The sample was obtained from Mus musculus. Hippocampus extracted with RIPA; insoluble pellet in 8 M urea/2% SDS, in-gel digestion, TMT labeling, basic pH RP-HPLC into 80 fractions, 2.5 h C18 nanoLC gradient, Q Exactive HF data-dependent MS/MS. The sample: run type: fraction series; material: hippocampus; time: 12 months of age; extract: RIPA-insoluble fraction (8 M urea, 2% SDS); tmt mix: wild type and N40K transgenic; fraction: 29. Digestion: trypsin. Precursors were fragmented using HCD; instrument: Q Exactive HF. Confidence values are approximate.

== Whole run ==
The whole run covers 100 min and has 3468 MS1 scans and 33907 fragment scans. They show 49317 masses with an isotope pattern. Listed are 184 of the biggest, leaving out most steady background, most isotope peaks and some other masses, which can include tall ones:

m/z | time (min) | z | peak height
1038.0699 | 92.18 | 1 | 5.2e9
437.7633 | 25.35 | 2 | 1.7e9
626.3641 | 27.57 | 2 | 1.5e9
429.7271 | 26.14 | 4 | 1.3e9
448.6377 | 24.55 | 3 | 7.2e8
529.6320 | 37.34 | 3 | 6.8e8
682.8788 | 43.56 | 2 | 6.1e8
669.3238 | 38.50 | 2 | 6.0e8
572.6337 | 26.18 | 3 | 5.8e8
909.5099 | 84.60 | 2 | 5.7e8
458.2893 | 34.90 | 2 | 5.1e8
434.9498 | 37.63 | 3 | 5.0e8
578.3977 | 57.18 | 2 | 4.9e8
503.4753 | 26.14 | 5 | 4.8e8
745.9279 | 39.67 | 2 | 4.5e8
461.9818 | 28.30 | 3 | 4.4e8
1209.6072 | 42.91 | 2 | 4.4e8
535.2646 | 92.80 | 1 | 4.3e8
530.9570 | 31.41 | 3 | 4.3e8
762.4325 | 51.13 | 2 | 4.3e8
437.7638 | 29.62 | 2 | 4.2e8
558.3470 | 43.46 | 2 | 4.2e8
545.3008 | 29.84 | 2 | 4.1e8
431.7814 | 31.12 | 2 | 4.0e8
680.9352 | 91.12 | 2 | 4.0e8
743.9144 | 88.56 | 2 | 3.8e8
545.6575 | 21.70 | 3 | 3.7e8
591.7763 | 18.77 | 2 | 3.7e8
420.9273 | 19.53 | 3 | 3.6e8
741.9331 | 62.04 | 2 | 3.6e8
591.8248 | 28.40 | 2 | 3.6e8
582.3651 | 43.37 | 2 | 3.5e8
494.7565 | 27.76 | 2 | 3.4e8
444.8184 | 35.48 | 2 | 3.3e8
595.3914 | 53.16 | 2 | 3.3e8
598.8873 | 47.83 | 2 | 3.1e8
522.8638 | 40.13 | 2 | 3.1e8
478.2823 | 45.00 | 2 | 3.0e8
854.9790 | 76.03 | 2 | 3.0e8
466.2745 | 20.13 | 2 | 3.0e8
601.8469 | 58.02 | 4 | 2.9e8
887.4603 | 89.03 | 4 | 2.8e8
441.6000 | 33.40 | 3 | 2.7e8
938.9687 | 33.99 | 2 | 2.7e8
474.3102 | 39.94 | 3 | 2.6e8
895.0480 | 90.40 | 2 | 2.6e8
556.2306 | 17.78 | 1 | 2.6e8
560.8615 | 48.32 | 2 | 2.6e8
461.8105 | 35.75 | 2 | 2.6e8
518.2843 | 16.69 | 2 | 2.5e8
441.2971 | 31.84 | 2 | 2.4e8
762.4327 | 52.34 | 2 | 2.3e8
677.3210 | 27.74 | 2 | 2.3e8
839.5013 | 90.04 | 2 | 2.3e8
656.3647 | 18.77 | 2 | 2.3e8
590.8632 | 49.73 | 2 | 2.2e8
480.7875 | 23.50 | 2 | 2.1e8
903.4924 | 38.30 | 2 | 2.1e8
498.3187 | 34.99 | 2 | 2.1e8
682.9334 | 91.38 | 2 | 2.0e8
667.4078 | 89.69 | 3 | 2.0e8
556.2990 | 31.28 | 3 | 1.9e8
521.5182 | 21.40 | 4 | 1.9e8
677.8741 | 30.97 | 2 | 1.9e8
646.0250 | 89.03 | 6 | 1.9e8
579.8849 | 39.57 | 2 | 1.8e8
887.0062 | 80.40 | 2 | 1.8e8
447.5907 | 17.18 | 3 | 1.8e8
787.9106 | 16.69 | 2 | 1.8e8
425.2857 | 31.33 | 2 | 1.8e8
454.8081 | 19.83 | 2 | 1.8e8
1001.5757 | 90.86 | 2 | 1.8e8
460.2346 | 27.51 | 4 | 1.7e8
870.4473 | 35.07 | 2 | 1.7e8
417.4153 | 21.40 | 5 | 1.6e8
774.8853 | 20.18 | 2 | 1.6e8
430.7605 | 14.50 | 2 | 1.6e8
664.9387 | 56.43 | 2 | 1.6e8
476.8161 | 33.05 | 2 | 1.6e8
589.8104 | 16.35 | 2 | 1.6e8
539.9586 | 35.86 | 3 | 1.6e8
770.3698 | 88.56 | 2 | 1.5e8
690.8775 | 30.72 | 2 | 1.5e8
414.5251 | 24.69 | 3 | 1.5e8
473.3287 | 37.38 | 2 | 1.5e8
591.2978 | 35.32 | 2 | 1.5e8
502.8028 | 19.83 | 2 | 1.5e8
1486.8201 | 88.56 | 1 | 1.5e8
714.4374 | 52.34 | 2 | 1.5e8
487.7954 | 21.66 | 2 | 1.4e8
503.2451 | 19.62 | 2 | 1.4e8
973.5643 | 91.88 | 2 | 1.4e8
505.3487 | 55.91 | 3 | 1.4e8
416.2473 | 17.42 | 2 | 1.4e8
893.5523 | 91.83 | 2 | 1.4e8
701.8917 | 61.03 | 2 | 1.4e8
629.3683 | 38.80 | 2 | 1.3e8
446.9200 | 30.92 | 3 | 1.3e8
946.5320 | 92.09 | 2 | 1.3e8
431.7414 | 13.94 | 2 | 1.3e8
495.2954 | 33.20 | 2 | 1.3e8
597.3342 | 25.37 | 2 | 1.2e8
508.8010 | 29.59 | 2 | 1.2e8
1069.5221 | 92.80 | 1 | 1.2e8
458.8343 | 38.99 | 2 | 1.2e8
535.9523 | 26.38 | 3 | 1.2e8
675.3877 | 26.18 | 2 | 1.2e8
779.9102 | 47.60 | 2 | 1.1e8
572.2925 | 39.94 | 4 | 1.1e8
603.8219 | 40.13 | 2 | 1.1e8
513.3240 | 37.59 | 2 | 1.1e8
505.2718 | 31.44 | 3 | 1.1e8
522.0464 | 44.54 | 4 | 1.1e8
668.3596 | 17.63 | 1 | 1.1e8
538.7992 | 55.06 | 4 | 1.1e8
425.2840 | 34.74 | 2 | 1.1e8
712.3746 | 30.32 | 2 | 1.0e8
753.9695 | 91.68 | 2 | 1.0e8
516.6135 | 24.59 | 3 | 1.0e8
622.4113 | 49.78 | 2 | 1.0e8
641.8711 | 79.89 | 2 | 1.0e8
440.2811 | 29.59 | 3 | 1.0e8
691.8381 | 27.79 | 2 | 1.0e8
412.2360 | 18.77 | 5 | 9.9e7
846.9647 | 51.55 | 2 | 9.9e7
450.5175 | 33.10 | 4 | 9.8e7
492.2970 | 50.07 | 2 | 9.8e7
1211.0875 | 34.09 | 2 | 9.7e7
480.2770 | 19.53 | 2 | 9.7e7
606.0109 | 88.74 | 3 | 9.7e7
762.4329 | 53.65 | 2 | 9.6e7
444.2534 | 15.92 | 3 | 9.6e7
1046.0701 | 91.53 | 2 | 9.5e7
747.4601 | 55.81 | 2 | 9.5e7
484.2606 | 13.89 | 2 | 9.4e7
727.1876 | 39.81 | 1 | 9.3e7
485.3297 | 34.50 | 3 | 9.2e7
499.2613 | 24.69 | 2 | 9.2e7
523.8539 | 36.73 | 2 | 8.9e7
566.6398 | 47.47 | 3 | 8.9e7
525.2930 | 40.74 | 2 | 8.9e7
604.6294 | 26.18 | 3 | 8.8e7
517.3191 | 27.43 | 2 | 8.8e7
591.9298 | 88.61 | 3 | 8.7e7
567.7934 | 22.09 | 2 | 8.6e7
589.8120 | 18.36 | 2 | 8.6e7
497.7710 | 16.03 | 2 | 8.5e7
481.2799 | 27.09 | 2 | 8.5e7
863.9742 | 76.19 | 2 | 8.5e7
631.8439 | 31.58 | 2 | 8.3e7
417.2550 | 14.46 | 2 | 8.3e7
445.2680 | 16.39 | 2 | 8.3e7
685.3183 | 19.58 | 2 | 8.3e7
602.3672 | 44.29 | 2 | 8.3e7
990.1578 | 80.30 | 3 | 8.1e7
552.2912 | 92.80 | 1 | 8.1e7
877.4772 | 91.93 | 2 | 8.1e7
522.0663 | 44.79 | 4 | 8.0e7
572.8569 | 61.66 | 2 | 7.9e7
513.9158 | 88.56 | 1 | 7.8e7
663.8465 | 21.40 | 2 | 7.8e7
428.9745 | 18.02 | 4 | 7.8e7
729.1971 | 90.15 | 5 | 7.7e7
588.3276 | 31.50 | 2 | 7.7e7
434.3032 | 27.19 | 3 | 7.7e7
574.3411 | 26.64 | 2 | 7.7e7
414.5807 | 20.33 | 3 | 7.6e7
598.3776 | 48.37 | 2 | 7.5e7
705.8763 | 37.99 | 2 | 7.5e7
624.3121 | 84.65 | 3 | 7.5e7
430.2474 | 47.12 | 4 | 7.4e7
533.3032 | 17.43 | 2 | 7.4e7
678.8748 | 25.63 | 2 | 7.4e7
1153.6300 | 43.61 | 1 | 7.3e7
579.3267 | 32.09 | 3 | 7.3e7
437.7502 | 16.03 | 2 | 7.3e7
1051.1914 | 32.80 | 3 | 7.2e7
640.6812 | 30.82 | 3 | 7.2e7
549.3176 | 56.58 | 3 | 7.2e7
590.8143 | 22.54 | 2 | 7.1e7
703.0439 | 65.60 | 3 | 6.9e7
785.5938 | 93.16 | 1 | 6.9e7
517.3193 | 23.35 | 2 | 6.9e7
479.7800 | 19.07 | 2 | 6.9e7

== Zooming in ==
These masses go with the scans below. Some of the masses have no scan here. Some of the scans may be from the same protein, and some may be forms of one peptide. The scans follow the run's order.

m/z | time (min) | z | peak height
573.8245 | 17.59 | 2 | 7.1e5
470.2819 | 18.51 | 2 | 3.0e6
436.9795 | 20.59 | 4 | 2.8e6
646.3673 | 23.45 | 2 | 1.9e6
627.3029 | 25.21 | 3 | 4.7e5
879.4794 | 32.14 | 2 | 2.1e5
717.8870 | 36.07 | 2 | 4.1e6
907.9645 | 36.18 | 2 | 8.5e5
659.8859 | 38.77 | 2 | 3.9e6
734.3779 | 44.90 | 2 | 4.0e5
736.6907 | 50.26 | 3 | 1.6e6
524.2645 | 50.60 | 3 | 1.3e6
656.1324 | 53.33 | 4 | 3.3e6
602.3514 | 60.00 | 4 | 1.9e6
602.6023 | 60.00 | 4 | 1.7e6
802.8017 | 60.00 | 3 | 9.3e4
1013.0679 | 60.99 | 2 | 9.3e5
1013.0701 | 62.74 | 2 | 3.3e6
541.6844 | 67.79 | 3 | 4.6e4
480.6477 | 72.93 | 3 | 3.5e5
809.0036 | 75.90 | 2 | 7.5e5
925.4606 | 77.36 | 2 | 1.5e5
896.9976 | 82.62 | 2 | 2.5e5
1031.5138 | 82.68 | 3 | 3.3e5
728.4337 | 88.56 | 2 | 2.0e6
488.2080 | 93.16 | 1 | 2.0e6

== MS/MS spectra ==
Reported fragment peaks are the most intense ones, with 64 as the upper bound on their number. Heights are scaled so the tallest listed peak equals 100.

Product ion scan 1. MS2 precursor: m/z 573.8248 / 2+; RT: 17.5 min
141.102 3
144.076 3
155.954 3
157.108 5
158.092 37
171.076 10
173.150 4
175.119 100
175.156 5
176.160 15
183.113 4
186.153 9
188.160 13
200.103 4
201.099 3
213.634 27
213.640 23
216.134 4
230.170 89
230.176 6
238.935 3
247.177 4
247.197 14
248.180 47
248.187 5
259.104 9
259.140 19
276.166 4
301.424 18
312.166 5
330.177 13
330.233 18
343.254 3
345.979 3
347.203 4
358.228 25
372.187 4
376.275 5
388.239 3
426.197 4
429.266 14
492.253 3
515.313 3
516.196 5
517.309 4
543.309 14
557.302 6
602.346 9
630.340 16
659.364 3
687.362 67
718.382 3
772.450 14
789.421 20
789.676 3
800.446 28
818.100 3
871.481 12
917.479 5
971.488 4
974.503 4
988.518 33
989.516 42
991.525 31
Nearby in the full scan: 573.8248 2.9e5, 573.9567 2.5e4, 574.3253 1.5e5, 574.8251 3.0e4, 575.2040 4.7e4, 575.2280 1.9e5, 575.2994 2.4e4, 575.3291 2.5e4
What it could be:
- [TMT6plex]-QANSGLATR	99%
Peak assignments: 175.119 = y1 +R, 276.166 = y2 +T, 347.203 = y3 +A, 517.309 = y5 +GL, 718.382 = y7 +NS, 789.421 = y8 +A, 358.228 = b1 +[TMT6plex]-Q, 429.266 = b2 +A, 543.309 = b3 +N, 630.340 = b4 +S, 687.362 = b5 +G, 800.446 = b6 +L, 871.481 = b7 +A, 157.108 = y1-H2O, 158.092 = y1-NH3, 259.140 = y2-NH3, 330.177 = y3-NH3, 330.233 = a1, 515.313 = a3, 602.346 = a4, 659.364 = a5, 772.450 = a6, 259.104 = int NSG, 372.187 = int NSGL, 230.170 = whole tag

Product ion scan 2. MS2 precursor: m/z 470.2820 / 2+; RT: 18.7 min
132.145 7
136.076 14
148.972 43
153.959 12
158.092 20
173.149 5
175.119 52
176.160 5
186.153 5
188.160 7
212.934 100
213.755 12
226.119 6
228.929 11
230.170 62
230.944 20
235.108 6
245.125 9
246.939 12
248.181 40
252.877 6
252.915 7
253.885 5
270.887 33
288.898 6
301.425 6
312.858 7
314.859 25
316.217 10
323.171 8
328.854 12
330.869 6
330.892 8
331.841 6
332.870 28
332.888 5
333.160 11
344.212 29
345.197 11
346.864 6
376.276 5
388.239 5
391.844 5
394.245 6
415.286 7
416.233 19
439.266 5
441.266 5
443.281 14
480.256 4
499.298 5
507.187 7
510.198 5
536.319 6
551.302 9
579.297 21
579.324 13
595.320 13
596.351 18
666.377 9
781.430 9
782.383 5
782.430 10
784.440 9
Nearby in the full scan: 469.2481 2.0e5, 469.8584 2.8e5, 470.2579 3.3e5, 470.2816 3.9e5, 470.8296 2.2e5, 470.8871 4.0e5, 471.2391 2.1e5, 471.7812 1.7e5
What it could be:
- [TMT6plex]-NPPAGVR	90%
Peak assignments: 175.119 = y1 +R, 499.298 = y5, 596.351 = y6 +P, 344.212 = b1 +[TMT6plex]-N, 441.266 = b2 +P, 666.377 = b5 +PAG, 158.092 = y1-NH3, 579.324 = y6-NH3, 316.217 = a1, 230.170 = whole tag

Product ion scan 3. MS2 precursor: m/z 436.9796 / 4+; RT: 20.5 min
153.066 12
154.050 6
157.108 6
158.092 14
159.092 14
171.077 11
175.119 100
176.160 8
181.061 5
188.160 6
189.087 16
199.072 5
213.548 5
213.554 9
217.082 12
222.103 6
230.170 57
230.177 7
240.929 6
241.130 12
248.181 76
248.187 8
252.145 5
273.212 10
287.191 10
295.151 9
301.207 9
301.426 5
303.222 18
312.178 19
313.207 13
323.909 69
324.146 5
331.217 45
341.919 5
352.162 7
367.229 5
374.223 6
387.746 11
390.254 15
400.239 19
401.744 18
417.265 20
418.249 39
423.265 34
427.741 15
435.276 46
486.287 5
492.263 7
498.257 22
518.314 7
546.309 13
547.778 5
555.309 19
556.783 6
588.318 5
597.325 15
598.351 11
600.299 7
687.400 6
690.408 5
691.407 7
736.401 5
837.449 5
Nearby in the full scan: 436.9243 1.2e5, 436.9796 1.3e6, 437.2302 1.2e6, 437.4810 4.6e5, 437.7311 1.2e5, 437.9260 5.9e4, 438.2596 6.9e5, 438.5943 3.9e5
What it could be:
- [TMT6plex]-TSQSEETRVWHR	99%
Peak assignments: 175.119 = y1 +R, 312.178 = y2 +H, 498.257 = y3 +W, 597.325 = y4 +V, 427.741 = y6++ +TR, 492.263 = y7++ +E, 556.783 = y8++ +E, 600.299 = y9++ +S, 331.217 = b1 +[TMT6plex]-T, 418.249 = b2 +S, 546.309 = b3 +Q, 157.108 = y1-H2O, 158.092 = y1-NH3, 295.151 = y2-NH3, 736.401 = y5-NH3, 837.449 = y6-NH3, 547.778 = y8-H2O++, 400.239 = b2-H2O, 303.222 = a1, 390.254 = a2, 518.314 = a3, 159.092 = immonium W, 230.170 = whole tag

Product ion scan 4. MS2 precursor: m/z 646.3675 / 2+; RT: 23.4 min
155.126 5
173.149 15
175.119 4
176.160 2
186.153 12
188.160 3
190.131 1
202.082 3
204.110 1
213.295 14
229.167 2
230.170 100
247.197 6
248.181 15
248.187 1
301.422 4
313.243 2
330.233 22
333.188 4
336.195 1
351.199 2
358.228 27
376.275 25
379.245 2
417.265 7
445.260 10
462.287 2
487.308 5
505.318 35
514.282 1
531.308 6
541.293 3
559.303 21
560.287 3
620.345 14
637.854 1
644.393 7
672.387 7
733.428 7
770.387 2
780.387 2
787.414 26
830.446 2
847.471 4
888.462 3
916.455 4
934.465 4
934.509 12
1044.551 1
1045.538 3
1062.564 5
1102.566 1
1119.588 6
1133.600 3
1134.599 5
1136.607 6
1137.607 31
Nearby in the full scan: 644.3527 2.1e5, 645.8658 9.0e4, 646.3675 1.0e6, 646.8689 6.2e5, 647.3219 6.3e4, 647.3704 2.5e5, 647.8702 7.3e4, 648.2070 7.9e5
What it could be:
- [TMT6plex]-QSNLDEK[TMT6plex]	99%
Peak assignments: 376.275 = y1 +K[TMT6plex], 505.318 = y2 +E, 620.345 = y3 +D, 733.428 = y4 +L, 847.471 = y5 +N, 934.509 = y6 +S, 358.228 = b1 +[TMT6plex]-Q, 445.260 = b2 +S, 559.303 = b3 +N, 672.387 = b4 +L, 787.414 = b5 +D, 916.455 = b6 +E, 487.308 = y2-H2O, 830.446 = y5-NH3, 541.293 = b3-H2O, 770.387 = b5-NH3, 330.233 = a1, 417.265 = a2, 531.308 = a3, 644.393 = a4, 888.462 = a6, 637.854 = parent-NH3++, 202.082 = int SN, 230.170 = whole tag

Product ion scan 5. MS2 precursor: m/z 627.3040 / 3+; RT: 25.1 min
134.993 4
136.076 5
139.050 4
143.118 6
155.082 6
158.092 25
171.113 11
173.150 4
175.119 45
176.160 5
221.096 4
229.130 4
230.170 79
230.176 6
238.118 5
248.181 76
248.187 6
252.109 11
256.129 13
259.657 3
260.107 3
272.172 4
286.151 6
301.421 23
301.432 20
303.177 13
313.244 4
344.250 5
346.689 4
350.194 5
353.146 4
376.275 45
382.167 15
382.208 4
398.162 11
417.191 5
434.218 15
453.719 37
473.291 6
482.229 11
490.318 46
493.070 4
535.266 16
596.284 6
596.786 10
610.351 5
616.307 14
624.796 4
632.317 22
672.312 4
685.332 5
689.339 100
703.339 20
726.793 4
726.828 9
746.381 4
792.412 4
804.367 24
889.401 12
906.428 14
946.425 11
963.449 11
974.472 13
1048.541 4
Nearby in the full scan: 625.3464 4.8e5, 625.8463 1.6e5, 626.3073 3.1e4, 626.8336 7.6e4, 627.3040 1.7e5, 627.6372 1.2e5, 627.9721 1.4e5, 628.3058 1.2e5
What it could be:
- [TMT6plex]-RC[Carbamidomethyl]SSADGLDGPTMGAR	99%
Peak assignments: 175.119 = y1 +R, 303.177 = y3 +GA, 434.218 = y4 +M, 535.266 = y5 +T, 632.317 = y6 +P, 689.339 = y7 +G, 804.367 = y8 +D, 974.472 = y10 +GL, 906.428 = b6, 453.719 = b6++, 963.449 = b7 +G, 482.229 = b7++, 596.284 = b9++ +LD, 624.796 = b10++ +G, 158.092 = y1-NH3, 229.130 = y2-NH3, 286.151 = y3-NH3, 417.191 = y4-NH3, 672.312 = y7-NH3, 616.307 = b3-NH3, 703.339 = b4-NH3, 889.401 = b6-NH3, 946.425 = b7-NH3, 143.118 = int GL-CO, 155.082 = int GP, 171.113 = int GL, 238.118 = int GPT-H2O, 256.129 = int GPT, 260.107 = int MGA, 230.170 = whole tag

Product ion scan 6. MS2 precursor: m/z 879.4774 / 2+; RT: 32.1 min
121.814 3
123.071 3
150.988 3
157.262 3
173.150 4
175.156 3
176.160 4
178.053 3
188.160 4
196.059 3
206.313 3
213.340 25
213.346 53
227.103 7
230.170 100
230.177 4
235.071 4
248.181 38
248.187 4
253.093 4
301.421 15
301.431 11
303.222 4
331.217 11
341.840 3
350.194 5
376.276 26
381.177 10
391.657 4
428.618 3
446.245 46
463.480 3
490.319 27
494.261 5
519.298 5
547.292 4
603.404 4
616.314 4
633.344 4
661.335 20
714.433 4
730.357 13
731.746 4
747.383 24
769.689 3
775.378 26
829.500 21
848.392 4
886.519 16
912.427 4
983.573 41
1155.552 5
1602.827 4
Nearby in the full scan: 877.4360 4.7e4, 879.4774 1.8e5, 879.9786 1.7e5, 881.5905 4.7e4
What it could be:
- [TMT6plex]-TDTNNPGPEINK[TMT6plex]	99%
Peak assignments: 376.276 = y1 +K[TMT6plex], 490.319 = y2 +N, 603.404 = y3 +I, 829.500 = y5 +PE, 886.519 = y6 +G, 983.573 = y7 +P, 331.217 = b1 +[TMT6plex]-T, 446.245 = b2 +D, 547.292 = b3 +T, 661.335 = b4 +N, 775.378 = b5 +N, 1155.552 = b9, 714.433 = y4-H2O, 912.427 = b7-NH3, 303.222 = a1, 519.298 = a3, 633.344 = a4, 747.383 = a5, 227.103 = int PE, 381.177 = int PGPE, 494.261 = int PGPEI, 230.170 = whole tag

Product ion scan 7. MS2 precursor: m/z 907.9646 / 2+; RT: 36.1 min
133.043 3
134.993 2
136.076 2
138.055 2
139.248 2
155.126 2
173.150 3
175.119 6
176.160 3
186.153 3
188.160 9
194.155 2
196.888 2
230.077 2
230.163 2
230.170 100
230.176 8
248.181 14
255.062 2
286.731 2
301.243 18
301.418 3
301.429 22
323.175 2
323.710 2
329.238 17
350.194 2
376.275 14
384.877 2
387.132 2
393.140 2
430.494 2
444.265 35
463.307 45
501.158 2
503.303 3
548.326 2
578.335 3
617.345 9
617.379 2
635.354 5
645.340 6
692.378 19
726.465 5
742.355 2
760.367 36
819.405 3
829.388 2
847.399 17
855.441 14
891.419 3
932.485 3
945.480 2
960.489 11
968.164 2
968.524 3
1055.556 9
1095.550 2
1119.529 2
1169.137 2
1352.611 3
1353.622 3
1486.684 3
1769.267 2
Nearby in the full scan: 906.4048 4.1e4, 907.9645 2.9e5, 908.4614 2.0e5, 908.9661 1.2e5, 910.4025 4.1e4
What it could be:
- [TMT6plex]-VDSNDSLYGGDSK[TMT6plex]	99%
Peak assignments: 376.275 = y1 +K[TMT6plex], 463.307 = y2 +S, 578.335 = y3 +D, 635.354 = y4 +G, 692.378 = y5 +G, 855.441 = y6 +Y, 968.524 = y7 +L, 1055.556 = y8 +S, 1486.684 = y12, 329.238 = b1 +[TMT6plex]-V, 444.265 = b2 +D, 645.340 = b4 +SN, 760.367 = b5 +D, 847.399 = b6 +S, 960.489 = b7 +L, 1352.611 = b11, 617.345 = y4-H2O, 742.355 = b5-H2O, 829.388 = b6-H2O, 301.243 = a1, 503.303 = a3, 819.405 = a6, 932.485 = a7, 230.077 = int ND, 393.140 = int YGGD, 136.076 = immonium Y, 230.170 = whole tag, 1353.622 = b11 isotope

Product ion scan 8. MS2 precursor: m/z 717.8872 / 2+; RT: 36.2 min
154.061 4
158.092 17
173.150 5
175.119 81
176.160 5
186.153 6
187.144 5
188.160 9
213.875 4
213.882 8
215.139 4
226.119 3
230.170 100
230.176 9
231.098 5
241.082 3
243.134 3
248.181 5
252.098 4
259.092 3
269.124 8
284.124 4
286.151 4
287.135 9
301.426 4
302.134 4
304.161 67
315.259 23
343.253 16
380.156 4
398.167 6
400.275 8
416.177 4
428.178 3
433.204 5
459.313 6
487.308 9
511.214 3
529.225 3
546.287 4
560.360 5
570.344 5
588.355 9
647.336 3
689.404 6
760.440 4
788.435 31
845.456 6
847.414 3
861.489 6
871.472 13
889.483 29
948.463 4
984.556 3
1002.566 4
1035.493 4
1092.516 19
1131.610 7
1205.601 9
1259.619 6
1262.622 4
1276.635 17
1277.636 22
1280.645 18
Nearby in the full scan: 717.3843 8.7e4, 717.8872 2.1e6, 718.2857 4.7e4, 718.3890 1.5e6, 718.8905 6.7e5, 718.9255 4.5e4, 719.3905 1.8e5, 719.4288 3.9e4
What it could be:
- [TMT6plex]-LGSTEATIEER	99%
Peak assignments: 175.119 = y1 +R, 304.161 = y2 +E, 433.204 = y3 +E, 546.287 = y4 +I, 647.336 = y5 +T, 847.414 = y7 +EA, 948.463 = y8 +T, 1035.493 = y9 +S, 1092.516 = y10 +G, 343.253 = b1 +[TMT6plex]-L, 400.275 = b2 +G, 487.308 = b3 +S, 588.355 = b4 +T, 788.435 = b6 +EA, 889.483 = b7 +T, 1002.566 = b8 +I, 1131.610 = b9 +E, 158.092 = y1-NH3, 286.151 = y2-H2O, 287.135 = y2-NH3, 416.177 = y3-NH3, 570.344 = b4-H2O, 871.472 = b7-H2O, 984.556 = b8-H2O, 315.259 = a1, 459.313 = a3, 560.360 = a4, 760.440 = a6, 861.489 = a7, 187.144 = int TI-CO, 215.139 = int TI, 231.098 = int TE, 241.082 = int EE-H2O, 243.134 = int IE, 259.092 = int EE, 284.124 = int TEA-H2O, 302.134 = int TEA, 230.170 = whole tag

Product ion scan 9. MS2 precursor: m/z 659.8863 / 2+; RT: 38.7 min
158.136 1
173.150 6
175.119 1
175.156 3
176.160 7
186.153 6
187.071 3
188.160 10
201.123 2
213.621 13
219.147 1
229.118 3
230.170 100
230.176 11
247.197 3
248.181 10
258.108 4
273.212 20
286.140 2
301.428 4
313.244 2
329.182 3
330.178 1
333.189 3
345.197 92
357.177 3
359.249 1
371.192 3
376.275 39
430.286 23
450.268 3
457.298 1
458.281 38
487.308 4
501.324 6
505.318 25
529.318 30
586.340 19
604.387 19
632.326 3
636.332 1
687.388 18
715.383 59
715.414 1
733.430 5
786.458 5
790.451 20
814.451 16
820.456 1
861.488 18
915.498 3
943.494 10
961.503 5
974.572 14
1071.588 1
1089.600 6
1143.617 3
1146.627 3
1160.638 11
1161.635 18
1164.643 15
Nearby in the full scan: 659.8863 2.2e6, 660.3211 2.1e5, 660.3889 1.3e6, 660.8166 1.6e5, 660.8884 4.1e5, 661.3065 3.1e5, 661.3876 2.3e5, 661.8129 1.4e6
What it could be:
- [TMT6plex]-DLAGEVEK[TMT6plex]	99%
Peak assignments: 376.275 = y1 +K[TMT6plex], 505.318 = y2 +E, 604.387 = y3 +V, 733.430 = y4 +E, 790.451 = y5 +G, 861.488 = y6 +A, 974.572 = y7 +L, 345.197 = b1 +[TMT6plex]-D, 458.281 = b2 +L, 529.318 = b3 +A, 586.340 = b4 +G, 715.383 = b5 +E, 814.451 = b6 +V, 943.494 = b7 +E, 359.249 = y1-NH3, 487.308 = y2-H2O, 715.414 = y4-H2O, 430.286 = a2, 501.324 = a3, 687.388 = a5, 786.458 = a6, 915.498 = a7, 187.071 = int GE, 201.123 = int EV-CO, 229.118 = int EV, 258.108 = int AGE, 286.140 = int GEV, 357.177 = int AGEV, 371.192 = int LAGE, 230.170 = whole tag

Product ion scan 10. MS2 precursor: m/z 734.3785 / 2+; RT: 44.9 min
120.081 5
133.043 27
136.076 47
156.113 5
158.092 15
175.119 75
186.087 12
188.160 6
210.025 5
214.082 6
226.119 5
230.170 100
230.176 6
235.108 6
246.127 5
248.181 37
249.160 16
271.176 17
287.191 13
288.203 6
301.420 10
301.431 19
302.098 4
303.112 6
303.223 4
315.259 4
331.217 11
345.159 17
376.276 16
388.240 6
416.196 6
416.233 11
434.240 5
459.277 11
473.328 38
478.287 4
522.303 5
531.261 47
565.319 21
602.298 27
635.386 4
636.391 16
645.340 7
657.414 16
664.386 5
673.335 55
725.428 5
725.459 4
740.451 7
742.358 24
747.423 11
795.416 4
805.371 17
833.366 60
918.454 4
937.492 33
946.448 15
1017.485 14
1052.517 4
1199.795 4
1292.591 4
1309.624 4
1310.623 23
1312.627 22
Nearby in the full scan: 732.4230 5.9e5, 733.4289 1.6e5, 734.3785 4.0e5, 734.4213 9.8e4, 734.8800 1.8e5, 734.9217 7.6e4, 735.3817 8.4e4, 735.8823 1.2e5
What it could be:
- [TMT6plex]-GEDAAC[Carbamidomethyl]IAYIR	99%
Peak assignments: 175.119 = y1 +R, 288.203 = y2 +I, 522.303 = y4 +AY, 635.386 = y5 +I, 795.416 = y6 +C[Carbamidomethyl], 937.492 = y8 +AA, 1052.517 = y9 +D, 287.191 = b1 +[TMT6plex]-G, 416.233 = b2 +E, 531.261 = b3 +D, 602.298 = b4 +A, 673.335 = b5 +A, 833.366 = b6 +C[Carbamidomethyl], 946.448 = b7 +I, 1017.485 = b8 +A, 158.092 = y1-NH3, 271.176 = y2-NH3, 434.240 = y3-NH3, 388.240 = a2, 645.340 = a5, 805.371 = a6, 918.454 = a7, 235.108 = int AY, 303.112 = int AAC[Carbamidomethyl], 345.159 = int AC[Carbamidomethyl]I, 416.196 = int AAC[Carbamidomethyl]I, 133.043 = immonium C(cam), 136.076 = immonium Y, 230.170 = whole tag

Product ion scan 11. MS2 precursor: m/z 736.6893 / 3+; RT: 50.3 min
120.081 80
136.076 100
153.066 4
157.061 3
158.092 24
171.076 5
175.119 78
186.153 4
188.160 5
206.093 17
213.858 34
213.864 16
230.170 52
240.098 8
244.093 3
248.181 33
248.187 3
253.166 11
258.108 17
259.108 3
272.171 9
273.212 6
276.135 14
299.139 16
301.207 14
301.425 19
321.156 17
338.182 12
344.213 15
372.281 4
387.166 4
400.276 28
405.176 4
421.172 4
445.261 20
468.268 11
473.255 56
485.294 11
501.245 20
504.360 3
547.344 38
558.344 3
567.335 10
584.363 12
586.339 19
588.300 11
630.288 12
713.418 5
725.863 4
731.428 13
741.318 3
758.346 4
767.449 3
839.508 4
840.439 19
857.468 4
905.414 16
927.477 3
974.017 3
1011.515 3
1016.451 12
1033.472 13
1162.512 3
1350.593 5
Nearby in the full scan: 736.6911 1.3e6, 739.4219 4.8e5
What it could be:
- [TMT6plex]-NELRDSTEQFQEYYR picked at isotope +1	90%
Peak assignments: 175.119 = y1 +R, 338.182 = y2 +Y, 501.245 = y3 +Y, 630.288 = y4 +E, 758.346 = y5 +Q, 905.414 = y6 +F, 1033.472 = y7 +Q, 1162.512 = y8 +E, 1350.593 = y10 +ST, 344.213 = b1 +[TMT6plex]-N, 473.255 = b2 +E, 586.339 = b3 +L, 857.468 = b5 +RD, 158.092 = y1-NH3, 321.156 = y2-NH3, 741.318 = y5-NH3, 1016.451 = y7-NH3, 840.439 = b5-NH3, 927.477 = b6-NH3, 445.261 = a2, 558.344 = a3, 240.098 = int EQ-H2O, 258.108 = int EQ, 276.135 = int QF, 387.166 = int EQF-H2O, 405.176 = int EQF, 421.172 = int QEY, 120.081 = immonium F, 136.076 = immonium Y, 230.170 = whole tag

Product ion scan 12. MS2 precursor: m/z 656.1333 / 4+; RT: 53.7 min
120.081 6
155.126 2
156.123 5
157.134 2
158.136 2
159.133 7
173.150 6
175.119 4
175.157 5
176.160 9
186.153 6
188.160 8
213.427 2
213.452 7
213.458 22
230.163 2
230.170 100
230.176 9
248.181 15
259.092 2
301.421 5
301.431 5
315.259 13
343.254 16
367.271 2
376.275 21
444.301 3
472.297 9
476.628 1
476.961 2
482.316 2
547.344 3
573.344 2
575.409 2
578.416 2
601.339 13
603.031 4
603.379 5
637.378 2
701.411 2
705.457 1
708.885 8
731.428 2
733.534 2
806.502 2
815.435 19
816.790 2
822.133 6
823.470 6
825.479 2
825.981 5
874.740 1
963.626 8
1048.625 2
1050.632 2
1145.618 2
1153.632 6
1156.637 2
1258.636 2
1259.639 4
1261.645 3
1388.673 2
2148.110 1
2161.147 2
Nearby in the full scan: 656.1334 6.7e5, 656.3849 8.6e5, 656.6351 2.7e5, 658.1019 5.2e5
What it could be:
- [TMT6plex]-IEEVDK[TMT6plex]EDEITEK[TMT6plex]K[TMT6plex]	99%
Peak assignments: 376.275 = y1 +K[TMT6plex], 733.534 = y2 +K[TMT6plex], 367.271 = y2++, 963.626 = y4 +TE, 482.316 = y4++, 603.379 = y6++ +EI, 603.031 = y9+++ +K[TMT6plex]ED, 343.254 = b1 +[TMT6plex]-I, 472.297 = b2 +E, 601.339 = b3 +E, 815.435 = b5 +VD, 708.885 = b8++ +K[TMT6plex]ED, 315.259 = a1, 444.301 = a2, 573.344 = a3, 230.170 = whole tag

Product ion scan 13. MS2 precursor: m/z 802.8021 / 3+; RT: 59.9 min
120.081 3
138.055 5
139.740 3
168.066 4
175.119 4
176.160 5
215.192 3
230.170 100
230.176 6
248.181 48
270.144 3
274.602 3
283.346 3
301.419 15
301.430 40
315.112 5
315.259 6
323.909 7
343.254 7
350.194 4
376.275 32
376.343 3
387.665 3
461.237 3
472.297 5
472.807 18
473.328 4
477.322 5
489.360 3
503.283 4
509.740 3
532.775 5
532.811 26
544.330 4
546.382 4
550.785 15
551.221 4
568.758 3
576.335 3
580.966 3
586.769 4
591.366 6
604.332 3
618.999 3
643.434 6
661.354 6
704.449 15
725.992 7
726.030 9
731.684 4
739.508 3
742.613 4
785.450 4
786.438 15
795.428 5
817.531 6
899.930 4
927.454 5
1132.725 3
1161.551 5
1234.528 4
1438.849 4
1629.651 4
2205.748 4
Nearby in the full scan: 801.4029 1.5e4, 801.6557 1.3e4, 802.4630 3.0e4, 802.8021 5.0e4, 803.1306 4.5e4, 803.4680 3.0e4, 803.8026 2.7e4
What it could be:
- [TMT6plex]-LC[Carbamidomethyl]TGHEYAAK[TMT6plex]IINTK[TMT6plex]	99%
Peak assignments: 376.275 = y1 +K[TMT6plex], 477.322 = y2 +T, 591.366 = y3 +N, 704.449 = y4 +I, 817.531 = y5 +I, 343.254 = b1 +[TMT6plex]-L, 503.283 = b2 +C[Carbamidomethyl], 604.332 = b3 +T, 661.354 = b4 +G, 927.454 = b6 +HE, 1161.551 = b8 +YA, 795.428 = b10++ +AK[TMT6plex], 315.259 = a1, 576.335 = a3, 230.170 = whole tag

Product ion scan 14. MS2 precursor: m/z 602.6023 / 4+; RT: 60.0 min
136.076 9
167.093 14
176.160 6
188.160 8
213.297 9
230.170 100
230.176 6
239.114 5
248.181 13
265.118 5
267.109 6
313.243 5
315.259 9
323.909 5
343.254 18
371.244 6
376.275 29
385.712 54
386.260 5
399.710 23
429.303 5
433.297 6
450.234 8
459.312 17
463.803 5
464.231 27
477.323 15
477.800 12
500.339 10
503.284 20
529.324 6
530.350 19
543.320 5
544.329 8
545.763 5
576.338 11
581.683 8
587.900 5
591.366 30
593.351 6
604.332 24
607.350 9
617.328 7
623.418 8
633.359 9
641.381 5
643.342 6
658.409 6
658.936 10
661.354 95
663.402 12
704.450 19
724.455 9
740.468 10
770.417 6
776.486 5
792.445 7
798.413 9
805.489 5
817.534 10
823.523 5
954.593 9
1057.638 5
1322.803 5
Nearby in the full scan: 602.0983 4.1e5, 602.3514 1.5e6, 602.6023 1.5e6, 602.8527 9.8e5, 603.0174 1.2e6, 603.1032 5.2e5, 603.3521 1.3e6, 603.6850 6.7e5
What it could be:
- [TMT6plex]-LC[Carbamidomethyl]TGHEYAAK[TMT6plex]IINTK[TMT6plex] picked at isotope +1	99%
Peak assignments: 376.275 = y1 +K[TMT6plex], 477.323 = y2 +T, 591.366 = y3 +N, 704.450 = y4 +I, 817.534 = y5 +I, 587.900 = y6++ +K[TMT6plex], 623.418 = y7++ +A, 658.936 = y8++ +A, 740.468 = y9++ +Y, 343.254 = b1 +[TMT6plex]-L, 503.284 = b2 +C[Carbamidomethyl], 604.332 = b3 +T, 661.354 = b4 +G, 798.413 = b5 +H, 399.710 = b5++, 464.231 = b6++ +E, 545.763 = b7++ +Y, 459.312 = y2-H2O, 643.342 = b4-H2O, 315.259 = a1, 576.338 = a3, 633.359 = a4, 770.417 = a5, 239.114 = int HE-CO, 267.109 = int HE, 429.303 = int AK[TMT6plex], 500.339 = int AAK[TMT6plex], 663.402 = int YAAK[TMT6plex], 136.076 = immonium Y, 230.170 = whole tag

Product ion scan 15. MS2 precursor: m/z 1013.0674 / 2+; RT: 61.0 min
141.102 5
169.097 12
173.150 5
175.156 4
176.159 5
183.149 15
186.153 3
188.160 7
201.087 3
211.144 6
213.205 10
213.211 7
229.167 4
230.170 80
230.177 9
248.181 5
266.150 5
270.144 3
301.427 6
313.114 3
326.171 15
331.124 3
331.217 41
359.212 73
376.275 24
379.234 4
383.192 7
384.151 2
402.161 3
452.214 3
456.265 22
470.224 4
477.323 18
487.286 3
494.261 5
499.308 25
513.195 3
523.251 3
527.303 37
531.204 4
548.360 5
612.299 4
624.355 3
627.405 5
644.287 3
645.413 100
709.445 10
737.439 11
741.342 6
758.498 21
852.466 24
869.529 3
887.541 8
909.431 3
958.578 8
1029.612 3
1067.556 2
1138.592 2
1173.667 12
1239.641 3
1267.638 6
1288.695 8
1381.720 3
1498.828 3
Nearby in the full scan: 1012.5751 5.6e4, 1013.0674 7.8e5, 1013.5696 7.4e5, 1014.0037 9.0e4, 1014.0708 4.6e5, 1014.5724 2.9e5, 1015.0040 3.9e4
What it could be:
- [TMT6plex]-EPAPLN[Deamidated]GSAAELPATK[TMT6plex]	99%
Peak assignments: 376.275 = y1 +K[TMT6plex], 477.323 = y2 +T, 548.360 = y3 +A, 645.413 = y4 +P, 758.498 = y5 +L, 887.541 = y6 +E, 958.578 = y7 +A, 1029.612 = y8 +A, 1173.667 = y10 +GS, 1288.695 = y11 +N[Deamidated], 1498.828 = y13 +PL, 359.212 = b1 +[TMT6plex]-E, 456.265 = b2 +P, 527.303 = b3 +A, 624.355 = b4 +P, 737.439 = b5 +L, 852.466 = b6 +N[Deamidated], 1067.556 = b9 +GSA, 1138.592 = b10 +A, 1267.638 = b11 +E, 627.405 = y4-H2O, 869.529 = y6-H2O, 331.217 = a1, 499.308 = a3, 709.445 = a5, 1239.641 = a11, 141.102 = int PA-CO, 169.097 = int PA, 183.149 = int PL-CO, 201.087 = int AE, 211.144 = int PL, 266.150 = int PAP, 270.144 = int PAT, 326.171 = int PLN[Deamidated], 331.124 = int N[Deamidated]GSA, 379.234 = int PAPL, 383.192 = int PLN[Deamidated]G, 470.224 = int PLN[Deamidated]GS, 494.261 = int PAPLN[Deamidated], 230.170 = whole tag

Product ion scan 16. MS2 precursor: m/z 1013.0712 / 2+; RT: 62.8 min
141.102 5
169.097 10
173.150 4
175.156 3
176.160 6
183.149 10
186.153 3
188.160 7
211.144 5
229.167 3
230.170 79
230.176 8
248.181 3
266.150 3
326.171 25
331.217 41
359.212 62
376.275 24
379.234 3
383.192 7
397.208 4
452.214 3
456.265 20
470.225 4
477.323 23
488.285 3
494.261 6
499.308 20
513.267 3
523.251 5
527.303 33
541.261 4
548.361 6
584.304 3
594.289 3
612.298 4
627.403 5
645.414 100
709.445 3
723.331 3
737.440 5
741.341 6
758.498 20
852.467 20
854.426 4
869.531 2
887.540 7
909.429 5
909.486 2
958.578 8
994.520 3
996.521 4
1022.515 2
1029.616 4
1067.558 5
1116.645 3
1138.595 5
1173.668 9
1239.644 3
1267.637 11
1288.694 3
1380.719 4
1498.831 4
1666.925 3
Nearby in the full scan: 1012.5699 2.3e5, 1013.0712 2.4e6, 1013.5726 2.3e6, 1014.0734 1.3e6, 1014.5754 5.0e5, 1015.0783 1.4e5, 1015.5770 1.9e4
Same precursor as scan 15, but 2 min later. Shared peaks include scan 15's y4, y5, y6, y7, y8, y10, y11 and y13.
What it could be:
- [TMT6plex]-EPAPLN[Deamidated]GSAAELPATK[TMT6plex]	99%
Peak assignments: 376.275 = y1 +K[TMT6plex], 477.323 = y2 +T, 548.361 = y3 +A, 645.414 = y4 +P, 758.498 = y5 +L, 887.540 = y6 +E, 958.578 = y7 +A, 1029.616 = y8 +A, 1116.645 = y9 +S, 1173.668 = y10 +G, 1288.694 = y11 +N[Deamidated], 1498.831 = y13 +PL, 1666.925 = y15 +PA, 359.212 = b1 +[TMT6plex]-E, 456.265 = b2 +P, 527.303 = b3 +A, 737.440 = b5 +PL, 852.467 = b6 +N[Deamidated], 909.486 = b7 +G, 996.521 = b8 +S, 1067.558 = b9 +A, 1138.595 = b10 +A, 1267.637 = b11 +E, 1380.719 = b12 +L, 627.403 = y4-H2O, 869.531 = y6-H2O, 331.217 = a1, 499.308 = a3, 709.445 = a5, 1239.644 = a11, 141.102 = int PA-CO, 169.097 = int PA, 183.149 = int PL-CO, 211.144 = int PL, 266.150 = int PAP, 326.171 = int PLN[Deamidated], 379.234 = int PAPL, 383.192 = int PLN[Deamidated]G, 397.208 = int APLN[Deamidated], 470.225 = int PLN[Deamidated]GS, 494.261 = int PAPLN[Deamidated], 541.261 = int PLN[Deamidated]GSA, 230.170 = whole tag

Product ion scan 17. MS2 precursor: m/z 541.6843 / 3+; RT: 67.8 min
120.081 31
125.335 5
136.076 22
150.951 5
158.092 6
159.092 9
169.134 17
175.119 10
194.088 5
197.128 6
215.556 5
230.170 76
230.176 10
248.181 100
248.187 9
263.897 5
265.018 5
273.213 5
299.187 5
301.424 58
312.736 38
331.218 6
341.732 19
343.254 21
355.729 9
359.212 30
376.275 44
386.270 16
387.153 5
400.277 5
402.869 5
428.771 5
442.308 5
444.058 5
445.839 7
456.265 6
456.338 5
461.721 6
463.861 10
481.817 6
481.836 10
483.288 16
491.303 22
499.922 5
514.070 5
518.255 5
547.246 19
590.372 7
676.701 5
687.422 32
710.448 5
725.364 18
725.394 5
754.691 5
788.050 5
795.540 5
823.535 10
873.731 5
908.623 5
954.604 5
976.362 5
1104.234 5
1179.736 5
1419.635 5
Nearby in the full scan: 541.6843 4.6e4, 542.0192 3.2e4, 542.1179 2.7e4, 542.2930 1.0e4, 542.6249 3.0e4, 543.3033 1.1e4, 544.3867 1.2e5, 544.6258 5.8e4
What it could be:
- [TMT6plex]-RNPLLLPVDK[TMT6plex]	99%
Peak assignments: 376.275 = y1 +K[TMT6plex], 491.303 = y2 +D, 590.372 = y3 +V, 687.422 = y4 +P, 386.270 = b1 +[TMT6plex]-R, 299.187 = b3++ +NP, 710.448 = b4 +L, 355.729 = b4++, 823.535 = b5 +L, 483.288 = b2-NH3, 795.540 = a5, 230.170 = whole tag

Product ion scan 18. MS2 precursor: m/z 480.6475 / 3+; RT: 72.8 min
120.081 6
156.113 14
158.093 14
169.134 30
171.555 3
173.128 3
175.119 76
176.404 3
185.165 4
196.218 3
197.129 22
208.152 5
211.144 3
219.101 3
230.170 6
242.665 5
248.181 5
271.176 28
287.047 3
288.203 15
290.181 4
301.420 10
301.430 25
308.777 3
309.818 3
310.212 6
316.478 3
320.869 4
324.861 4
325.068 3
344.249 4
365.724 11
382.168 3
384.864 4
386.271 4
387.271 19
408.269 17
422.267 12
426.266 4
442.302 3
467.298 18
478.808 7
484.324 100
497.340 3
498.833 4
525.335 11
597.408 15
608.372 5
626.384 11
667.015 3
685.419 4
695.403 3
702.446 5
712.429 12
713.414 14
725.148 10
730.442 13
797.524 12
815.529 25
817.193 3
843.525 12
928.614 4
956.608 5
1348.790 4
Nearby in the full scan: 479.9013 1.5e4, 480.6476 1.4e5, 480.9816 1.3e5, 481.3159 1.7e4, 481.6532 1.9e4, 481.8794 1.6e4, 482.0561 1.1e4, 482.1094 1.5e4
What it could be:
- [TMT6plex]-RGVTSILPVLR	99%
Peak assignments: 175.119 = y1 +R, 288.203 = y2 +L, 387.271 = y3 +V, 484.324 = y4 +P, 242.665 = y4++, 597.408 = y5 +L, 797.524 = y7 +SI, 386.271 = b1 +[TMT6plex]-R, 730.442 = b5, 365.724 = b5++, 843.525 = b6 +I, 422.267 = b6++, 956.608 = b7 +L, 478.808 = b7++, 158.093 = y1-NH3, 271.176 = y2-NH3, 467.298 = y4-NH3, 426.266 = b2-NH3, 525.335 = b3-NH3, 626.384 = b4-NH3, 712.429 = b5-H2O, 713.414 = b5-NH3, 702.446 = a5, 815.529 = a6, 928.614 = a7, 169.134 = int PV-CO, 197.129 = int PV, 211.144 = int LP, 310.212 = int LPV, 230.170 = whole tag

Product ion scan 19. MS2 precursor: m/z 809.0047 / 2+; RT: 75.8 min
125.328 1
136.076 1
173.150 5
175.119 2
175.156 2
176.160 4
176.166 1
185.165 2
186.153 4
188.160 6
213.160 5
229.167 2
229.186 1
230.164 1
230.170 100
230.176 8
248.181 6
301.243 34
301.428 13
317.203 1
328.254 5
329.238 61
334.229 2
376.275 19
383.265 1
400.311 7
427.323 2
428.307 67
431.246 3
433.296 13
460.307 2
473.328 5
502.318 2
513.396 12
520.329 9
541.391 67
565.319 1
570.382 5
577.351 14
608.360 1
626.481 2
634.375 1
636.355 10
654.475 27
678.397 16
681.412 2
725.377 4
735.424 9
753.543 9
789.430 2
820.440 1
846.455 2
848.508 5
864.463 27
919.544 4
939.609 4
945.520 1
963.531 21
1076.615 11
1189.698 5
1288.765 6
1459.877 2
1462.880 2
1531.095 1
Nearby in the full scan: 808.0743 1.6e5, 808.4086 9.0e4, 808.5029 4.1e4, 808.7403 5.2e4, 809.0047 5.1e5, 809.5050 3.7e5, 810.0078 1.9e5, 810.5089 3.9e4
What it could be:
- [TMT6plex]-VVLIVGETGSGK[TMT6plex]	99%
Peak assignments: 376.275 = y1 +K[TMT6plex], 433.296 = y2 +G, 520.329 = y3 +S, 577.351 = y4 +G, 678.397 = y5 +T, 864.463 = y7 +GE, 963.531 = y8 +V, 1076.615 = y9 +I, 1189.698 = y10 +L, 1288.765 = y11 +V, 329.238 = b1 +[TMT6plex]-V, 428.307 = b2 +V, 541.391 = b3 +L, 654.475 = b4 +I, 753.543 = b5 +V, 939.609 = b7 +GE, 502.318 = y3-H2O, 789.430 = y6-H2O, 846.455 = y7-H2O, 945.520 = y8-H2O, 301.243 = a1, 400.311 = a2, 513.396 = a3, 626.481 = a4, 185.165 = int VL-CO, 213.160 = int VL, 383.265 = int LIVG, 230.170 = whole tag

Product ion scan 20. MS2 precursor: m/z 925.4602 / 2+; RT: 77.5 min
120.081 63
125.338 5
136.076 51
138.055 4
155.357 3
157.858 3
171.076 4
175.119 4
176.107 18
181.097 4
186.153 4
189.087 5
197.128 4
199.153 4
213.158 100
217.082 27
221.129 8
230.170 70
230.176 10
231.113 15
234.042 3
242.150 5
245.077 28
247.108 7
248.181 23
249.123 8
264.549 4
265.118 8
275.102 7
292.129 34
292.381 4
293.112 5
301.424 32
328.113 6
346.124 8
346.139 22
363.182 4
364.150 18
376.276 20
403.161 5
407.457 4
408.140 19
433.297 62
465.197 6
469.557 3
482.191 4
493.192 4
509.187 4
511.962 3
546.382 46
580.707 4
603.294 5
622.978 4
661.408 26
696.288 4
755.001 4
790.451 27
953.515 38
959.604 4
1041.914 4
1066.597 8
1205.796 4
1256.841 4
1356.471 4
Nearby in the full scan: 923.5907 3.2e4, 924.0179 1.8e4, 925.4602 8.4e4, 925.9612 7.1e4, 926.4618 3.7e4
What it could be:
- FTDEYQLYEDIGK[TMT6plex]	99%
Peak assignments: 376.276 = y1 +K[TMT6plex], 433.297 = y2 +G, 546.382 = y3 +I, 661.408 = y4 +D, 790.451 = y5 +E, 953.515 = y6 +Y, 1066.597 = y7 +L, 249.123 = b2 +FT, 364.150 = b3 +D, 493.192 = b4 +E, 231.113 = b2-H2O, 346.139 = b3-H2O, 221.129 = a2, 465.197 = a4, 189.087 = int TD-CO, 217.082 = int TD, 242.150 = int QL, 245.077 = int DE, 265.118 = int EY-CO, 275.102 = int EY-H2O, 292.129 = int YQ, 293.112 = int EY, 328.113 = int TDE-H2O, 346.124 = int TDE, 408.140 = int DEY, 509.187 = int TDEY, 120.081 = immonium F, 136.076 = immonium Y, 230.170 = whole tag

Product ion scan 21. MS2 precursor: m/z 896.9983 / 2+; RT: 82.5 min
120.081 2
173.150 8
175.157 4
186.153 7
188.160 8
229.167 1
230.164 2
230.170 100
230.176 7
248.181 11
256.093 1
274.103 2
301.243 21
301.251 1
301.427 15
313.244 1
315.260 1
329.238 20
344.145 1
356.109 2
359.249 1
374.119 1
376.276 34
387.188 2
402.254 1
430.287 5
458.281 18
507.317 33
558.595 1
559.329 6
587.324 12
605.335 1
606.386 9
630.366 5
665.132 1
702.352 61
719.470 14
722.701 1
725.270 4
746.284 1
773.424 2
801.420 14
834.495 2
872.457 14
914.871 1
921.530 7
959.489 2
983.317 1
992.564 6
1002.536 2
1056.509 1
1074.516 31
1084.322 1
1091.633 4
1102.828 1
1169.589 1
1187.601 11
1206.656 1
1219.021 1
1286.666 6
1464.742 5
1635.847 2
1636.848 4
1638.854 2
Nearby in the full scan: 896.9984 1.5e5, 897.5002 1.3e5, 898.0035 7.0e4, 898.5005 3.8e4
What it could be:
- [TMT6plex]-VEEDVASDLVMK[TMT6plex]	90%
Peak assignments: 376.276 = y1 +K[TMT6plex], 507.317 = y2 +M, 606.386 = y3 +V, 719.470 = y4 +L, 834.495 = y5 +D, 921.530 = y6 +S, 992.564 = y7 +A, 1091.633 = y8 +V, 1206.656 = y9 +D, 1464.742 = y11 +EE, 329.238 = b1 +[TMT6plex]-V, 458.281 = b2 +E, 587.324 = b3 +E, 702.352 = b4 +D, 801.420 = b5 +V, 872.457 = b6 +A, 959.489 = b7 +S, 1074.516 = b8 +D, 1187.601 = b9 +L, 1286.666 = b10 +V, 359.249 = y1-NH3, 1056.509 = b8-H2O, 1169.589 = b9-H2O, 301.243 = a1, 430.287 = a2, 559.329 = a3, 773.424 = a5, 256.093 = int ASD-H2O, 274.103 = int ASD, 344.145 = int EDV, 356.109 = int EED-H2O, 374.119 = int EED, 387.188 = int ASDL, 230.170 = whole tag

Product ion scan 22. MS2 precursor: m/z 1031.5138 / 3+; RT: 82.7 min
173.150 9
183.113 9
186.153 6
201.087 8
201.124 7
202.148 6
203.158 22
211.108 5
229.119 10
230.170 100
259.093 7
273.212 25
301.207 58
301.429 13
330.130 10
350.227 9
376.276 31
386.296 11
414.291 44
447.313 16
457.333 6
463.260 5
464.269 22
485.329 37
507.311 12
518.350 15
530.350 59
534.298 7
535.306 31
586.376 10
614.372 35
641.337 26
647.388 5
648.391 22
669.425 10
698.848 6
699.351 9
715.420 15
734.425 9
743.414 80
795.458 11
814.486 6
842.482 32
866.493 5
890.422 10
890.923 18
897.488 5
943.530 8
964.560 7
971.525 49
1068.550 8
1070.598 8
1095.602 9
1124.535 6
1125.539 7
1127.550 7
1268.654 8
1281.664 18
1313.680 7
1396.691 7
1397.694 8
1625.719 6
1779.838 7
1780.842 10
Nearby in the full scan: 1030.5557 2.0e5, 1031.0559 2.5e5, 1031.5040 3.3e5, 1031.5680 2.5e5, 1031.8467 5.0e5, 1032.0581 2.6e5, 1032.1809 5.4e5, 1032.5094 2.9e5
What it could be:
- [TMT6plex]-ALAEEVEVQDGPNDDGEMFMRPGK[TMT6plex]	99%
Peak assignments: 376.276 = y1 +K[TMT6plex], 530.350 = y3 +PG, 964.560 = y6 +FMR, 1095.602 = y7 +M, 1281.664 = y9 +GE, 641.337 = y9++, 1396.691 = y10 +D, 698.848 = y10++, 1779.838 = y14, 890.422 = y14++, 301.207 = b1 +[TMT6plex]-A, 414.291 = b2 +L, 485.329 = b3 +A, 614.372 = b4 +E, 743.414 = b5 +E, 842.482 = b6 +V, 971.525 = b7 +E, 1070.598 = b8 +V, 1313.680 = b10 +QD, 669.425 = y4-NH3, 273.212 = a1, 386.296 = a2, 457.333 = a3, 586.376 = a4, 715.420 = a5, 814.486 = a6, 943.530 = a7, 201.087 = int AE, 201.124 = int EV-CO, 211.108 = int EV-H2O, 229.119 = int EV, 259.093 = int EE, 330.130 = int AEE, 230.170 = whole tag, 699.351 = y10++ isotope, 890.923 = y14++ isotope, 1397.694 = y10 isotope, 1780.842 = y14 isotope

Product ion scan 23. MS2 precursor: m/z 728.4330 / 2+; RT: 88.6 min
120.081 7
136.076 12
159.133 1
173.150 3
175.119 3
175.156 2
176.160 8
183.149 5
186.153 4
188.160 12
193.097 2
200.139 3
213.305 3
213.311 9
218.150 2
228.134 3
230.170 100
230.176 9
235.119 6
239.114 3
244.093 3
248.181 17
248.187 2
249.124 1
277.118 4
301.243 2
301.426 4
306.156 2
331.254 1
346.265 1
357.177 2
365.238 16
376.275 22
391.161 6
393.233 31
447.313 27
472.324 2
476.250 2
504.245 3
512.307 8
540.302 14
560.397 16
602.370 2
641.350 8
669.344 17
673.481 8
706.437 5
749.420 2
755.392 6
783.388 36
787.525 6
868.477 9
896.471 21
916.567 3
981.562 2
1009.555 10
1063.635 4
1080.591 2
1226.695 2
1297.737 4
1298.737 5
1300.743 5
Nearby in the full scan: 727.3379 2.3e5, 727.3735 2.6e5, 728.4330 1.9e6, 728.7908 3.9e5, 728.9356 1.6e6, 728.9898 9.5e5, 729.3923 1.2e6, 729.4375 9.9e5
What it could be:
- [TMT6plex]-YFENLLAK[TMT6plex]	99%
Peak assignments: 376.275 = y1 +K[TMT6plex], 447.313 = y2 +A, 560.397 = y3 +L, 673.481 = y4 +L, 787.525 = y5 +N, 916.567 = y6 +E, 1063.635 = y7 +F, 393.233 = b1 +[TMT6plex]-Y, 540.302 = b2 +F, 669.344 = b3 +E, 783.388 = b4 +N, 896.471 = b5 +L, 1009.555 = b6 +L, 1080.591 = b7 +A, 365.238 = a1, 512.307 = a2, 641.350 = a3, 755.392 = a4, 868.477 = a5, 981.562 = a6, 200.139 = int NL-CO, 228.134 = int NL, 244.093 = int EN, 249.124 = int FE-CO, 277.118 = int FE, 357.177 = int ENL, 391.161 = int FEN, 504.245 = int FENL, 120.081 = immonium F, 136.076 = immonium Y, 230.170 = whole tag

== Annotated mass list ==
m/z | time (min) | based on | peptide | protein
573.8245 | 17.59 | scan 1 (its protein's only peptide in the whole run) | [TMT6plex]-QANSGLATR | Ncoa1 (rests on one peptide)
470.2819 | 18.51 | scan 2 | [TMT6plex]-NPPAGVR | Ythdc2
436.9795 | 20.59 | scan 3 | [TMT6plex]-TSQSEETRVWHR | Camk2b (or a close relative)
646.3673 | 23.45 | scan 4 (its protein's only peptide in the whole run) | [TMT6plex]-QSNLDEK[TMT6plex] | Shank2 (rests on one peptide)
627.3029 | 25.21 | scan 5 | [TMT6plex]-RC[Carbamidomethyl]SSADGLDGPTMGAR | Dlgap3
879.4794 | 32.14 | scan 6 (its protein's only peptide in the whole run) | [TMT6plex]-TDTNNPGPEINK[TMT6plex] | Helz (rests on one peptide)
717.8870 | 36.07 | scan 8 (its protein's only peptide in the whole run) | [TMT6plex]-LGSTEATIEER | Wdr43 (rests on one peptide)
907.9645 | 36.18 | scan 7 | [TMT6plex]-VDSNDSLYGGDSK[TMT6plex] | Vps35l
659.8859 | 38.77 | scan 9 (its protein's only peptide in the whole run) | [TMT6plex]-DLAGEVEK[TMT6plex] | Ap1g1 (rests on one peptide)
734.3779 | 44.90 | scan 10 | [TMT6plex]-GEDAAC[Carbamidomethyl]IAYIR | Camk2b (or a close relative)
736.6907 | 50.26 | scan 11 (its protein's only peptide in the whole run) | [TMT6plex]-NELRDSTEQFQEYYR picked at isotope +1 | Wdr47 (rests on one peptide)
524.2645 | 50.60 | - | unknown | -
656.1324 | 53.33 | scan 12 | [TMT6plex]-IEEVDK[TMT6plex]EDEITEK[TMT6plex]K[TMT6plex] | Nop58
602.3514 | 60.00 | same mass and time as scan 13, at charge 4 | [TMT6plex]-LC[Carbamidomethyl]TGHEYAAK[TMT6plex]IINTK[TMT6plex] | Camk2b
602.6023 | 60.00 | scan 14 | [TMT6plex]-LC[Carbamidomethyl]TGHEYAAK[TMT6plex]IINTK[TMT6plex] picked at isotope +1 | Camk2b
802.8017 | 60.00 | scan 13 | [TMT6plex]-LC[Carbamidomethyl]TGHEYAAK[TMT6plex]IINTK[TMT6plex] | Camk2b
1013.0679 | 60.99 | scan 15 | [TMT6plex]-EPAPLN[Deamidated]GSAAELPATK[TMT6plex] | Palm
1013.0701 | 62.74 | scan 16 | [TMT6plex]-EPAPLN[Deamidated]GSAAELPATK[TMT6plex] | Palm
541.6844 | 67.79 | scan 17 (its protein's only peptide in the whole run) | [TMT6plex]-RNPLLLPVDK[TMT6plex] | Sos2 (rests on one peptide)
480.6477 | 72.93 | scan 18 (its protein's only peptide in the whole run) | [TMT6plex]-RGVTSILPVLR | Gcn1 (rests on one peptide)
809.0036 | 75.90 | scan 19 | [TMT6plex]-VVLIVGETGSGK[TMT6plex] | Ythdc2
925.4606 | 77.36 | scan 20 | FTDEYQLYEDIGK[TMT6plex] | Camk2b
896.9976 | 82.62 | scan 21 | [TMT6plex]-VEEDVASDLVMK[TMT6plex] | Uggt1
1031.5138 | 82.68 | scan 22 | [TMT6plex]-ALAEEVEVQDGPNDDGEMFMRPGK[TMT6plex] | Cyc1
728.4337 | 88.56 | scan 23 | [TMT6plex]-YFENLLAK[TMT6plex] | Camk2b
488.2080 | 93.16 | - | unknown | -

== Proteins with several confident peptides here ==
- Scans 2 and 19: 2 peptides of 3'-5' RNA helicase YTHDC2 (Ythdc2, B2RR83). These scans cover residues 226-237 and 691-697 of its 1445 residues.
- Scans 3, 10, 13, 14, 20 and 23: 5 peptides of Calcium/calmodulin-dependent protein kinase type II subunit beta (Camk2b, P28652). These scans cover residues 10-22, 34-48, 462-469, 487-497 and 510-521 of its 542 residues. 2 of the peptides could also come from a close relative.